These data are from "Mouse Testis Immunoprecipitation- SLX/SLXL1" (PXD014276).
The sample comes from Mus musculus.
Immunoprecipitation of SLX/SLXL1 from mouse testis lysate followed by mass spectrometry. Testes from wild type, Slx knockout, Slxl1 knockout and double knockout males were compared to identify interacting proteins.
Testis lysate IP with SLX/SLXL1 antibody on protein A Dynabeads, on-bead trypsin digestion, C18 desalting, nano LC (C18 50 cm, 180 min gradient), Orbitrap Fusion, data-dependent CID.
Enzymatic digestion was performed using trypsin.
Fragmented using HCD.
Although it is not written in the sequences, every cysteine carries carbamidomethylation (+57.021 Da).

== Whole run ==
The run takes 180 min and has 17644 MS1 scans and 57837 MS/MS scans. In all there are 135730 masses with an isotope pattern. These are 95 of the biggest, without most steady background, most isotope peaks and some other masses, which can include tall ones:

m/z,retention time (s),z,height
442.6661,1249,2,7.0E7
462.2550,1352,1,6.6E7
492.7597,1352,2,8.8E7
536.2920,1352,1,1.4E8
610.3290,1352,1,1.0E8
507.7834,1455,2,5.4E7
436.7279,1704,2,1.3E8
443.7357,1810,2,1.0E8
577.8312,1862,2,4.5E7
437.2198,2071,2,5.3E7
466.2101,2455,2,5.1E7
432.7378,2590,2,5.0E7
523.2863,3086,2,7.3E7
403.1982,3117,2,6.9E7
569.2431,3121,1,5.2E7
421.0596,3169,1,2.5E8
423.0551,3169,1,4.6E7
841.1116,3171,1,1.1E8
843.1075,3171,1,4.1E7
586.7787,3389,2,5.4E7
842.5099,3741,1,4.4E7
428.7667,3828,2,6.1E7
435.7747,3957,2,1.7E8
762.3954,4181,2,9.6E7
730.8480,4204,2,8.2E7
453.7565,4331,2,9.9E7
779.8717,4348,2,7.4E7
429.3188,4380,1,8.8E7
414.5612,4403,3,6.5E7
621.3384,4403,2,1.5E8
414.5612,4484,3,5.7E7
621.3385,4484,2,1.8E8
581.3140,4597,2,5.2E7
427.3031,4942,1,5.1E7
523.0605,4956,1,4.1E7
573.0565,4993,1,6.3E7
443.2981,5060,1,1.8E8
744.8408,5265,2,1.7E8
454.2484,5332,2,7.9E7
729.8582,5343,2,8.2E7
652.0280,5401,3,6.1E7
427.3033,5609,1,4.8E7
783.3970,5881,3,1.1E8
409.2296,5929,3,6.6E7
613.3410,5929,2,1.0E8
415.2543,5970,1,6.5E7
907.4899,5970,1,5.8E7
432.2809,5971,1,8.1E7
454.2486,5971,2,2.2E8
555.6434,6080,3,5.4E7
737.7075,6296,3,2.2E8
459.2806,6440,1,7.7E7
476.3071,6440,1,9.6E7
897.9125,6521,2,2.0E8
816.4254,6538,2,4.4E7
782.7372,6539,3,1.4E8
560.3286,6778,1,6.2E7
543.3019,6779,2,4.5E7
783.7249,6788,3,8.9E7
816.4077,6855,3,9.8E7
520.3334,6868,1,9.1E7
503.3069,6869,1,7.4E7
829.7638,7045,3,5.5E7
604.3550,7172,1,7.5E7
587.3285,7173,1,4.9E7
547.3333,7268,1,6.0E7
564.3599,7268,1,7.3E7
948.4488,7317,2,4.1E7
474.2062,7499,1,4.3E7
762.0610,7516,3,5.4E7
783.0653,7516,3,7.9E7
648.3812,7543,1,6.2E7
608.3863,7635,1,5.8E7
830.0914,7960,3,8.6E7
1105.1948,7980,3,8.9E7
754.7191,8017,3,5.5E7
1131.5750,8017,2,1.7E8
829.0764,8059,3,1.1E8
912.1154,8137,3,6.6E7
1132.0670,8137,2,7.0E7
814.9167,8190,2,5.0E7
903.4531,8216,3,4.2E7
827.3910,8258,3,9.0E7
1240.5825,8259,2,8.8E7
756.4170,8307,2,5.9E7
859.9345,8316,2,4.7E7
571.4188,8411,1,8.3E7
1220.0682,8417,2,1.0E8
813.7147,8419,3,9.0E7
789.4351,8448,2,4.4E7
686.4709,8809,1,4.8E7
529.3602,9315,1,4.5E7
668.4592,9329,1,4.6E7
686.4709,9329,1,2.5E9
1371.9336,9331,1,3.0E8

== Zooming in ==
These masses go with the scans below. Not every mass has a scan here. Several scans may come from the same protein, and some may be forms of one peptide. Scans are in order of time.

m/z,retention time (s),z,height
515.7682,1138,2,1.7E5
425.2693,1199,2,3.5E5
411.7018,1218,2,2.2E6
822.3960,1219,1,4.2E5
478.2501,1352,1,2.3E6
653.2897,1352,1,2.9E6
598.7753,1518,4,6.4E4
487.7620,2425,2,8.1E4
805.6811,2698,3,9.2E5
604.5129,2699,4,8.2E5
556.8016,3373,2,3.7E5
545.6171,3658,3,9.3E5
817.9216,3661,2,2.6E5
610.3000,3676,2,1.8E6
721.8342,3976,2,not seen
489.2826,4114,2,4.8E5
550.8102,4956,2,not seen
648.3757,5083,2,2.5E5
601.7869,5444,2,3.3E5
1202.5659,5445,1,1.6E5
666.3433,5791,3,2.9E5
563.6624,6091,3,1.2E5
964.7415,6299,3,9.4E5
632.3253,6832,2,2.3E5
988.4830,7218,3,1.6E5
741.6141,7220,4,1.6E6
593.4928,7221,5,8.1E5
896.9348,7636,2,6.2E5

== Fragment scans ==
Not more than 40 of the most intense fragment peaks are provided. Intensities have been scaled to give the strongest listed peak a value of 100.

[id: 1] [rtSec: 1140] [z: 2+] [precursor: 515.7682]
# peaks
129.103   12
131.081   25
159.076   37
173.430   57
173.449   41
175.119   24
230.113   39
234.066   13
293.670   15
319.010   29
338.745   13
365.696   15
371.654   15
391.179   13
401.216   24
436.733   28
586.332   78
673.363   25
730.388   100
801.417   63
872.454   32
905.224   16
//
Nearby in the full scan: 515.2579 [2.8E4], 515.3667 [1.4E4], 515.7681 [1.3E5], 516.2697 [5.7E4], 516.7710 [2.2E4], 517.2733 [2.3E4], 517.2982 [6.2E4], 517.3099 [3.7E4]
Identified fragments:
175.119  y1 +R
586.332  y5
293.670  y5^2
673.363  y6 +S
730.388  y7 +G
365.696  y7^2
801.417  y8 +A
401.216  y8^2
872.454  y9 +A
436.733  y9^2
159.076  b2 +SA
230.113  b3 +A
131.081  a2
Likeliest peptide: SAAAGSPGKER
Certainty: confident, 99%
Competing matches: none

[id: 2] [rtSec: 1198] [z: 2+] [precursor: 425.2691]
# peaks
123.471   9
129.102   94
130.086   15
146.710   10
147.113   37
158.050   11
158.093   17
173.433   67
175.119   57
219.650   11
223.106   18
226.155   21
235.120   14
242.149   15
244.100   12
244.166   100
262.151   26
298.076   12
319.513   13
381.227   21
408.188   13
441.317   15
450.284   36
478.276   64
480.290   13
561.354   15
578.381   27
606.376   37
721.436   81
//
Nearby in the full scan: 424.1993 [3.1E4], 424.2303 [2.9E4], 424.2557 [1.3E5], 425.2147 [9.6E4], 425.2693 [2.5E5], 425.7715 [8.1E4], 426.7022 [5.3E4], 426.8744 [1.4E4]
Identified fragments:
147.113  y1 +K
244.166  y2 +P
381.227  y3 +H
480.290  y4 +V
721.436  y7 +GAL
606.376  b6
129.102  y1-H2O
130.086  y1-NH3
226.155  b5-H2O^2
578.381  a6
242.149  internal GAL
Likeliest peptide: KGALVHPK
Certainty: confident, 99%
Competing matches: none

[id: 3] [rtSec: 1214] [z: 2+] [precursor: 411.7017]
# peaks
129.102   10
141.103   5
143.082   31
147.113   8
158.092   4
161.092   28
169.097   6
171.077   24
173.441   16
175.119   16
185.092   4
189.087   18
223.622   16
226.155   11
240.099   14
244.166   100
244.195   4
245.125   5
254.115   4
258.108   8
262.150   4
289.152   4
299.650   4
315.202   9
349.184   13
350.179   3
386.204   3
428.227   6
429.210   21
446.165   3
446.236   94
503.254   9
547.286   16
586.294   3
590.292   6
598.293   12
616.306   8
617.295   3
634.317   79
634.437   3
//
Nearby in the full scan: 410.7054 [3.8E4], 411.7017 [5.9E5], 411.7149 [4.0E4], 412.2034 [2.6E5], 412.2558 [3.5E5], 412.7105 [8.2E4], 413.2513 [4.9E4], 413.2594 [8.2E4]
Identified fragments:
175.119  y1 +R
262.150  y2 +S
349.184  y3 +S
446.236  y4 +P
223.622  y4^2
547.286  y5 +T
634.317  y6 +S
189.087  b2 +ST
158.092  y1-NH3
245.125  y2-NH3
428.227  y4-H2O
429.210  y4-NH3
616.306  y6-H2O
617.295  y6-NH3
171.077  b2-H2O
258.108  b3-H2O
161.092  a2
185.092  internal PS
Likeliest peptide: STSTPSSR
Certainty: confident, 99%
Competing matches: none

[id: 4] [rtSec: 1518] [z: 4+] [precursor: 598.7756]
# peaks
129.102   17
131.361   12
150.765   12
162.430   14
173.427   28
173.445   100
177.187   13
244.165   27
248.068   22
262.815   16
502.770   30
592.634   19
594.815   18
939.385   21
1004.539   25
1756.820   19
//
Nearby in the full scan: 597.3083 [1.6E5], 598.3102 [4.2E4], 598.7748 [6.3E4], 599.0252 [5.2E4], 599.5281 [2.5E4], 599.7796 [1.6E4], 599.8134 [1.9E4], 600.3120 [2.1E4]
Identified fragments:
244.165  y2 +PK
1004.539  y9
502.770  y9^2
594.815  y11^2 +PS
248.068  b2 +SC
129.102  y1-H2O
Likeliest peptide: SCSQAGHAGSSSSPSPGPPM[+15.9949]KHPK
Certainty: possible, 55%
Competing matches: none

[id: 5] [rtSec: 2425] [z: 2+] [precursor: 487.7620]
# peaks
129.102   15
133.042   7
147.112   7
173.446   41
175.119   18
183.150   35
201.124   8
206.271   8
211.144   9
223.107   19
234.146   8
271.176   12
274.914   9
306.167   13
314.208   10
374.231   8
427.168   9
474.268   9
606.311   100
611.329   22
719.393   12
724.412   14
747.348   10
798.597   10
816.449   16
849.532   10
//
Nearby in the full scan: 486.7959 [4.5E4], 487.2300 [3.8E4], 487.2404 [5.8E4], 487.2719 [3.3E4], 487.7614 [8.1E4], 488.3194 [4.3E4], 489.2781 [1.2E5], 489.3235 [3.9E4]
Identified fragments:
147.112  y1 +K
234.146  y2 +S
606.311  y6
719.393  y7 +L
816.449  y8 +P
129.102  y1-H2O
Likeliest peptide: GTPLPTSSSK
Certainty: confident, 99%
Competing matches: none

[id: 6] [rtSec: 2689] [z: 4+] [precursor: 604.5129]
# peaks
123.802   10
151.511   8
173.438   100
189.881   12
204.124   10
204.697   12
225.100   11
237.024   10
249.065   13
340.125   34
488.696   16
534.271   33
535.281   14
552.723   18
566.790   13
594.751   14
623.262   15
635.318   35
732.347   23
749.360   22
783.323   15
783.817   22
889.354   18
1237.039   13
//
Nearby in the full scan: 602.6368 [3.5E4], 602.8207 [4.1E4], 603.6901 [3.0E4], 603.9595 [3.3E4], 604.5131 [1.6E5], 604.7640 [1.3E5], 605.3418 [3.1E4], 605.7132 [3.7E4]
Identified fragments:
534.271  y4
635.318  y5 +T
749.360  y6 +N
225.100  b2 +HS
340.125  b3 +D
889.354  b7
488.696  b8^2 +S
552.723  b9^2 +Q
783.323  b14^2
732.347  y6-NH3
Likeliest peptide: HSDPEWHSQTTSGDTNTCNIK
Certainty: probable, 90%
Competing matches: none

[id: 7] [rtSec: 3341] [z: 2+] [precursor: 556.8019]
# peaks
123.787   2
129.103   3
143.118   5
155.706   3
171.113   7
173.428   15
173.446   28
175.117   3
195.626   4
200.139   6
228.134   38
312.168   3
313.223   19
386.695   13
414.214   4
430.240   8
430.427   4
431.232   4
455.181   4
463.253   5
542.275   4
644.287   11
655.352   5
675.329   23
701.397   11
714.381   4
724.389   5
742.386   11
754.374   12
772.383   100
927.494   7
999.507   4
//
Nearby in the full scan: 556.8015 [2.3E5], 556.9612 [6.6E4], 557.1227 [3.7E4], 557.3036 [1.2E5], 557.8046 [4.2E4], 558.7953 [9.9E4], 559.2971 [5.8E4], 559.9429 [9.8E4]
Identified fragments:
463.253  y4
675.329  y6 +PD
772.383  y7 +P
386.695  y7^2
999.507  y10 +GGL
171.113  b2 +LG
228.134  b3 +G
129.103  y1-H2O
754.374  y7-H2O
143.118  a2
200.139  a3
Likeliest peptide: LGGLPPDSTQK
Certainty: confident, 99%
Competing matches: none
Probably mixed in: RQEQLSPEGTLPASR [z=3] - y1 175.117, y4 430.240, b5 655.352, y7 701.397, b6 742.386, y9 927.494

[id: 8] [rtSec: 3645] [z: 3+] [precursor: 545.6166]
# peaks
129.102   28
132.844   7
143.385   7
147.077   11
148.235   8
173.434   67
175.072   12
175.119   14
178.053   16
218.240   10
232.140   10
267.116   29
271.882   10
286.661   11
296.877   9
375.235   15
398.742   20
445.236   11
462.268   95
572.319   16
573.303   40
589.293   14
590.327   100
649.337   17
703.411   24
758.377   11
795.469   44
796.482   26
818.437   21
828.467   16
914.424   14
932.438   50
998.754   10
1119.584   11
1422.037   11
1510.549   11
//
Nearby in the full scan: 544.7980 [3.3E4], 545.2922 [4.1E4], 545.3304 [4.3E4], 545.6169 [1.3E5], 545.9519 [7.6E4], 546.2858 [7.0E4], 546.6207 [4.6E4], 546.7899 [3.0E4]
Identified fragments:
175.119  y1 +R
375.235  y3 +SL
462.268  y4 +S
590.327  y5 +Q
703.411  y6 +L
818.437  y7 +D
175.072  b2 +SS
932.438  b9
445.236  y4-NH3
572.319  y5-H2O
573.303  y5-NH3
286.661  y5-H2O^2
914.424  b9-H2O
147.077  a2
Likeliest peptide: SSLKQDGTDLQSSLR
Certainty: confident, 99%
Competing matches: none

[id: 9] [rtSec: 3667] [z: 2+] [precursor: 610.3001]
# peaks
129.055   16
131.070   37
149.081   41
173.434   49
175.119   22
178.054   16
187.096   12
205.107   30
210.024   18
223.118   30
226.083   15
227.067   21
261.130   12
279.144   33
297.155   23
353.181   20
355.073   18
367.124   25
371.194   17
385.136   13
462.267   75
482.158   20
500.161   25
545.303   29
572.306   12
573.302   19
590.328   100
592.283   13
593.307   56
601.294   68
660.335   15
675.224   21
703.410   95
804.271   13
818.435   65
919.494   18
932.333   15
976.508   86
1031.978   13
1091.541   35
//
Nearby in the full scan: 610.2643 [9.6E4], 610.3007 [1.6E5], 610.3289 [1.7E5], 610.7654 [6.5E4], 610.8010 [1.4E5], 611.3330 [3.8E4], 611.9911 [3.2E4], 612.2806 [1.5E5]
Compared with scan 8, this peptide measures about 415.24 Da lighter. The peaks in common include scan 8's y1, y4, y5, y6 and y7.
Identified fragments:
175.119  y1 +R
462.267  y4 +SSL
590.328  y5 +Q
703.410  y6 +L
818.435  y7 +D
919.494  y8 +T
976.508  y9 +G
1091.541  y10 +D
572.306  y5-H2O
573.302  y5-NH3
226.083  b2-H2O
227.067  b2-NH3
385.136  b4-NH3
500.161  b5-NH3
601.294  parent-H2O^2
Likeliest peptide: QDGTDLQSSLR
Certainty: confident, 99%
Competing matches: none

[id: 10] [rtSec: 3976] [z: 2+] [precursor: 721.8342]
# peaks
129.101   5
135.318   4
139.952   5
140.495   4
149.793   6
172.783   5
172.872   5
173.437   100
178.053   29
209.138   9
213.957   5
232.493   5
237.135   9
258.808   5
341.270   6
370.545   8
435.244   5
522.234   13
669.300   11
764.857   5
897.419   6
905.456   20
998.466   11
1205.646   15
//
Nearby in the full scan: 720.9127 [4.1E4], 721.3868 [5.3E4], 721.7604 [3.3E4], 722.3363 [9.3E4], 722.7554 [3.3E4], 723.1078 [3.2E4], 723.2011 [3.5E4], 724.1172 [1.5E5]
Identified fragments:
522.234  y4
669.300  y5 +F
897.419  y7 +DL
998.466  y8 +T
129.101  y1-H2O
Likeliest peptide: TGGTQTDLFTCNK
Certainty: probable, 90%
Competing matches: none

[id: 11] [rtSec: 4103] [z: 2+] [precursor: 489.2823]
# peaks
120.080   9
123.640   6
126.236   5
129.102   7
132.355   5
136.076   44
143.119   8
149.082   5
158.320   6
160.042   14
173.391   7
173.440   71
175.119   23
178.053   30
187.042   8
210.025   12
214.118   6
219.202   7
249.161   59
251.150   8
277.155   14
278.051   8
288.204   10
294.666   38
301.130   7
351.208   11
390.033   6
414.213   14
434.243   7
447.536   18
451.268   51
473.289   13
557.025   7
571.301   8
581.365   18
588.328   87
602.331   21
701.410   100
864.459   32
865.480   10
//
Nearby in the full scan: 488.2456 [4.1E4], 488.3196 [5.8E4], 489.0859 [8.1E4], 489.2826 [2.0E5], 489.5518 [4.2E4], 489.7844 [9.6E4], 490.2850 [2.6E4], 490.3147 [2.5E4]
Identified fragments:
175.119  y1 +R
288.204  y2 +L
451.268  y3 +Y
588.328  y4 +H
294.666  y4^2
701.410  y5 +L
351.208  y5^2
864.459  y6 +Y
277.155  b2 +LY
434.243  y3-NH3
571.301  y4-NH3
249.161  a2
251.150  internal LH
301.130  internal HY
414.213  internal YLH
136.076  imm(Y)
Likeliest peptide: LYLHYLR
Certainty: confident, 99%
Competing matches: none

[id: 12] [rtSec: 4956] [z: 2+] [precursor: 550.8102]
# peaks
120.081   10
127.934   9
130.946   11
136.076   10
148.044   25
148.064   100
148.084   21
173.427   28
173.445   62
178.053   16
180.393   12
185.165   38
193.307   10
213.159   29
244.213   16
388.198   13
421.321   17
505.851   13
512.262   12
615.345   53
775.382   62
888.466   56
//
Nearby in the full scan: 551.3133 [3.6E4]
Identified fragments:
615.345  y7
775.382  y8 +C
388.198  y8^2
888.466  y9 +L
213.159  b2 +VL
185.165  a2
Likeliest peptide: VLLCGPLGSGK
Certainty: probable, 90%
Competing matches: none

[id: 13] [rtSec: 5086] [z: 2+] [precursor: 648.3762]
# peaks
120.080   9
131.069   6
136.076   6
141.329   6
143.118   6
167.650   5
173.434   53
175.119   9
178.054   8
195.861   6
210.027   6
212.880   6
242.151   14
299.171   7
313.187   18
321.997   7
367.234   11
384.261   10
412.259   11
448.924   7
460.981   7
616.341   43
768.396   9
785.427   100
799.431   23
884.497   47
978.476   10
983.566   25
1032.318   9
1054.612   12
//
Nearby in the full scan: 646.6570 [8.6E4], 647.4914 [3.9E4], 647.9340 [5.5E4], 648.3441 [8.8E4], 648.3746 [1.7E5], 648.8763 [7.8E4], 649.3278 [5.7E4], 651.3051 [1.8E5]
Identified fragments:
175.119  y1 +R
785.427  y7
884.497  y8 +V
983.566  y9 +V
1054.612  y10 +A
242.151  b3 +AGL
313.187  b4 +A
412.259  b5 +V
768.396  y7-NH3
384.261  a5
299.171  internal NAL
367.234  internal AVVP
Likeliest peptide: AGLAVVPTNNALR
Certainty: probable, 90%
Competing matches: none

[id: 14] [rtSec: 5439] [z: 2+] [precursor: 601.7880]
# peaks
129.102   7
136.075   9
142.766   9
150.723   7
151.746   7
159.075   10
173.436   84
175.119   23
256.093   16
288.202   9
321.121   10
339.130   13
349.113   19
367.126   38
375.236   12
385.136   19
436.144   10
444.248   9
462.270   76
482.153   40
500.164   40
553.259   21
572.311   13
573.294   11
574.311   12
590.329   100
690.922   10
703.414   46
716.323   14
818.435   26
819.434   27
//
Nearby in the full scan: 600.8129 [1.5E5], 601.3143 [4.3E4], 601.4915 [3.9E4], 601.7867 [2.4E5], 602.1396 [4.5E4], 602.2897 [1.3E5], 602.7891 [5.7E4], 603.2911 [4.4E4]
Relative to scan 9, this peptide measures about 17.02 Da lighter. Shared peaks include that scan's y1, y4, y5, y6 and y7.
Identified fragments:
175.119  y1 +R
288.202  y2 +L
375.236  y3 +S
462.270  y4 +S
590.329  y5 +Q
703.414  y6 +L
818.435  y7 +D
385.136  b4
500.164  b5 +D
444.248  y4-H2O
572.311  y5-H2O
573.294  y5-NH3
367.126  b4-H2O
482.153  b5-H2O
256.093  a3
159.075  internal GT
819.434  y7 M+1
Likeliest peptide: [-17.0265]-QDGTDLQSSLR
Certainty: confident, 99%
Competing matches: none

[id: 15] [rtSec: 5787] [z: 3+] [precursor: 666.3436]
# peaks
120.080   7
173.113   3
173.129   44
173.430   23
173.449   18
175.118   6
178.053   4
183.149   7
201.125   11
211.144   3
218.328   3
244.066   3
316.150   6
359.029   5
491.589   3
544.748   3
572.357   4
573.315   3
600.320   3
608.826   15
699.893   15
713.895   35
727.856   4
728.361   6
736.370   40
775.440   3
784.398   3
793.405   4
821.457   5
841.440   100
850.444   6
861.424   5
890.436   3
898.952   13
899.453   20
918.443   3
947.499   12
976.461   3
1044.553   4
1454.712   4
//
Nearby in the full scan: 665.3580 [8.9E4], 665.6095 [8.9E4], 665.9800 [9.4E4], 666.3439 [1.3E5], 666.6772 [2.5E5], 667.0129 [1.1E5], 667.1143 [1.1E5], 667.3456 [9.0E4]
Identified fragments:
175.118  y1 +R
572.357  y5
861.424  y7 +CE
976.461  y8 +D
736.370  y12^2
841.440  y14^2 +PL
898.952  y15^2 +D
201.125  b2 +TV
316.150  b3 +D
1454.712  y12-NH3
727.856  y12-NH3^2
784.398  y13-NH3^2
890.436  y15-NH3^2
173.129  a2
183.149  internal PL-CO
211.144  internal PL
728.361  y12-NH3^2 M+1
899.453  y15^2 M+1
Likeliest peptide: TVDPLPLREDCEANVLR
Certainty: probable, 90%
Competing matches: none

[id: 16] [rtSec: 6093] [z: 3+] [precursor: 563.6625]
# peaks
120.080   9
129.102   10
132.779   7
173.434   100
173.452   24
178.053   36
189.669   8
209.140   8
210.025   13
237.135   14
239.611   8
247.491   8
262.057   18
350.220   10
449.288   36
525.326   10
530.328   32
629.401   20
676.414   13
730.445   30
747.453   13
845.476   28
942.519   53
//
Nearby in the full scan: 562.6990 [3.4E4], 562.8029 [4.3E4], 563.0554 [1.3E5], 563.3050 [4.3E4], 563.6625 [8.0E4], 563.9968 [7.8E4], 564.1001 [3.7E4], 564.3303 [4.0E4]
Identified fragments:
530.328  y4
629.401  y5 +V
730.445  y6 +T
845.476  y7 +D
942.519  y8 +P
237.135  b2 +HV
350.220  b3 +I
449.288  b4 +V
676.414  b6 +LN
747.453  b7 +A
209.140  a2
Likeliest peptide: HVIVLNAPDTVLIER
Certainty: confident, 99%
Competing matches: none

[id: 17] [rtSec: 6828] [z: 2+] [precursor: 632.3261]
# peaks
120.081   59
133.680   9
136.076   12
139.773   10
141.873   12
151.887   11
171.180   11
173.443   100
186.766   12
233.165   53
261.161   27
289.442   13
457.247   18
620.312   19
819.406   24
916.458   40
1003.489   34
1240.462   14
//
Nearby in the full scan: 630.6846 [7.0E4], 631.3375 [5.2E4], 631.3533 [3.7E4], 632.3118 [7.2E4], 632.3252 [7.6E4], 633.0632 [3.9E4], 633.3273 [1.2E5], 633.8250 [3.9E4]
Identified fragments:
457.247  y3 +FYK
620.312  y4 +Y
819.406  y6 +AQ
916.458  y7 +P
1003.489  y8 +S
261.161  b2 +FL
233.165  a2
120.081  imm(F)
136.076  imm(Y)
Likeliest peptide: FLSPAQYFYK
Certainty: confident, 99%
Competing matches: none

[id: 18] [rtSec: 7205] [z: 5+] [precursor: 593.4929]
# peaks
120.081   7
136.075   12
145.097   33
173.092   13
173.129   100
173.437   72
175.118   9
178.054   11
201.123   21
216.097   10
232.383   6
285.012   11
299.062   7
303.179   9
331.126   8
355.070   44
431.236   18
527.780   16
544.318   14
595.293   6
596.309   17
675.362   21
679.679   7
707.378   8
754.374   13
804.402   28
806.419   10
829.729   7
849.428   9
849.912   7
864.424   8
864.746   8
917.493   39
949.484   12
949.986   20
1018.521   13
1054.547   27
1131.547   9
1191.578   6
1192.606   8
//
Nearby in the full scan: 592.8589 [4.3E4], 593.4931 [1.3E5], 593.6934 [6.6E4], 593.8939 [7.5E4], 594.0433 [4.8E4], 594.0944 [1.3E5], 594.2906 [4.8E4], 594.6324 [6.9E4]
Identified fragments:
175.118  y1 +R
303.179  y2 +Q
431.236  y3 +Q
544.318  y4 +I
675.362  y5 +M
804.402  y6 +E
917.493  y7 +L
1054.547  y8 +H
527.780  y8^2
596.309  y9^2 +H
849.428  y13^2
949.484  y15^2 +SL
754.374  y18^3 +PEH
864.424  y21^3 +SQD
201.123  b2 +SL
173.129  a2
145.097  internal TA-CO
173.092  internal TA
216.097  internal SQ
331.126  internal SQD
136.075  imm(Y)
949.986  y15^2 M+1
Likeliest peptide: SLTASQDPEHSLTEYIHHLEMIQQR
Certainty: confident, 99%
Competing matches: none

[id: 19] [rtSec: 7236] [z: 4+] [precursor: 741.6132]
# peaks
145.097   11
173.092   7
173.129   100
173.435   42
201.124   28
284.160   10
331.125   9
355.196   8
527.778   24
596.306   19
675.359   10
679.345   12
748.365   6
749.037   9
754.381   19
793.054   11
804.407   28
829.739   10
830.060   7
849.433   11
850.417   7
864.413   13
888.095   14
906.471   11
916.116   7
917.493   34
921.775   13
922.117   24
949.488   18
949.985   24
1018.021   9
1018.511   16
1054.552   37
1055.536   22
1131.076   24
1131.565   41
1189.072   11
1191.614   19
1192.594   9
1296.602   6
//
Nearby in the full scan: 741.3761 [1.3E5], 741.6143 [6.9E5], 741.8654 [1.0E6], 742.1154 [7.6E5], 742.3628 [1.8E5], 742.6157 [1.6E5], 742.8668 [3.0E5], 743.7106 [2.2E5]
The same neutral mass as scan 18, in a different charge state. The peaks in common include scan 18's y7, y8, y8^2, y9^2, y13^2, y15^2, y18^3 and y21^3.
Identified fragments:
675.359  y5
804.407  y6 +E
917.493  y7 +L
1054.552  y8 +H
527.778  y8^2
1191.614  y9 +H
596.306  y9^2
849.433  y13^2
949.488  y15^2 +SL
1018.021  y16^2 +H
1131.076  y18^2 +PE
754.381  y18^3
864.413  y21^3 +SQD
888.095  y22^3 +A
921.775  y23^3 +T
201.124  b2 +SL
284.160  b3-H2O
355.196  b4-H2O
173.129  a2
145.097  internal TA-CO
173.092  internal TA
331.125  internal SQD
922.117  y23^3 M+1
949.985  y15^2 M+1
Likeliest peptide: SLTASQDPEHSLTEYIHHLEMIQQR
Certainty: confident, 99%
Competing matches: none

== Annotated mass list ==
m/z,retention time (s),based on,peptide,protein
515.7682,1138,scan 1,SAAAGSPGKER,Pcnt
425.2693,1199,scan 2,KGALVHPK,Pcnt
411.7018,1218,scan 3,STSTPSSR,Pcnt
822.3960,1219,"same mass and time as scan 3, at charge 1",STSTPSSR,Pcnt
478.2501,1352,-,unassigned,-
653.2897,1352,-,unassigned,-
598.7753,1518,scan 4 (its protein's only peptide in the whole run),SCSQAGHAGSSSSPSPGPPM[+15.9949]KHPK (uncertain),"Tnp2, if the peptide is right (rests on one peptide)"
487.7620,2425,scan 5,GTPLPTSSSK,Tcea2
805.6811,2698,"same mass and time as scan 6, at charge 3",HSDPEWHSQTTSGDTNTCNIK,Pcnt
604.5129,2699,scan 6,HSDPEWHSQTTSGDTNTCNIK,Pcnt
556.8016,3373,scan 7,LGGLPPDSTQK,Pcnt
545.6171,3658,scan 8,SSLKQDGTDLQSSLR,Pcnt
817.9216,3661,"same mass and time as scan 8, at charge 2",SSLKQDGTDLQSSLR,Pcnt
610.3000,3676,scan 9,QDGTDLQSSLR,Pcnt
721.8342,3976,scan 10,TGGTQTDLFTCNK,Tcea2
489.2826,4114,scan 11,LYLHYLR,Pcnt
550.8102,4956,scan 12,VLLCGPLGSGK,Ak8
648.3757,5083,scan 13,AGLAVVPTNNALR,Mdm1
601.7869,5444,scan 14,[-17.0265]-QDGTDLQSSLR,Pcnt
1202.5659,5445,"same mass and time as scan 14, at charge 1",[-17.0265]-QDGTDLQSSLR,Pcnt
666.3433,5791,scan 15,TVDPLPLREDCEANVLR,Mdm1
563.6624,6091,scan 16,HVIVLNAPDTVLIER,Ak8
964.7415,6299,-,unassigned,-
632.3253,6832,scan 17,FLSPAQYFYK,Mdm1
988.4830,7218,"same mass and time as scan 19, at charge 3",SLTASQDPEHSLTEYIHHLEMIQQR,Pcnt
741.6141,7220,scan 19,SLTASQDPEHSLTEYIHHLEMIQQR,Pcnt
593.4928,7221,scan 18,SLTASQDPEHSLTEYIHHLEMIQQR,Pcnt
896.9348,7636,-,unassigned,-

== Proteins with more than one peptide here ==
- Scans 1, 2, 3, 6, 7, 8, 9, 11, 14, 18 and 19: 9 peptides of Pericentrin (Pcnt, P48725). These scans cover residues 2658-2693, 2697-2703, 2785-2792, 2833-2851 and 2855-2890 of its 2898 residues.
- Scans 5 and 10: 2 peptides of Transcription elongation factor A protein 2 (Tcea2, Q9QVN7). These scans cover residues 92-101 and 251-263 of its 299 residues.
- Scans 12 and 16: 2 peptides of Adenylate kinase 8 (Ak8, Q32M07). These scans cover residues 160-174 and 271-281 of its 479 residues.
- Scans 13, 15 and 17: 3 peptides of Nuclear protein MDM1 (Mdm1, Q9D067). These scans cover residues 179-191, 313-322 and 588-604 of its 708 residues.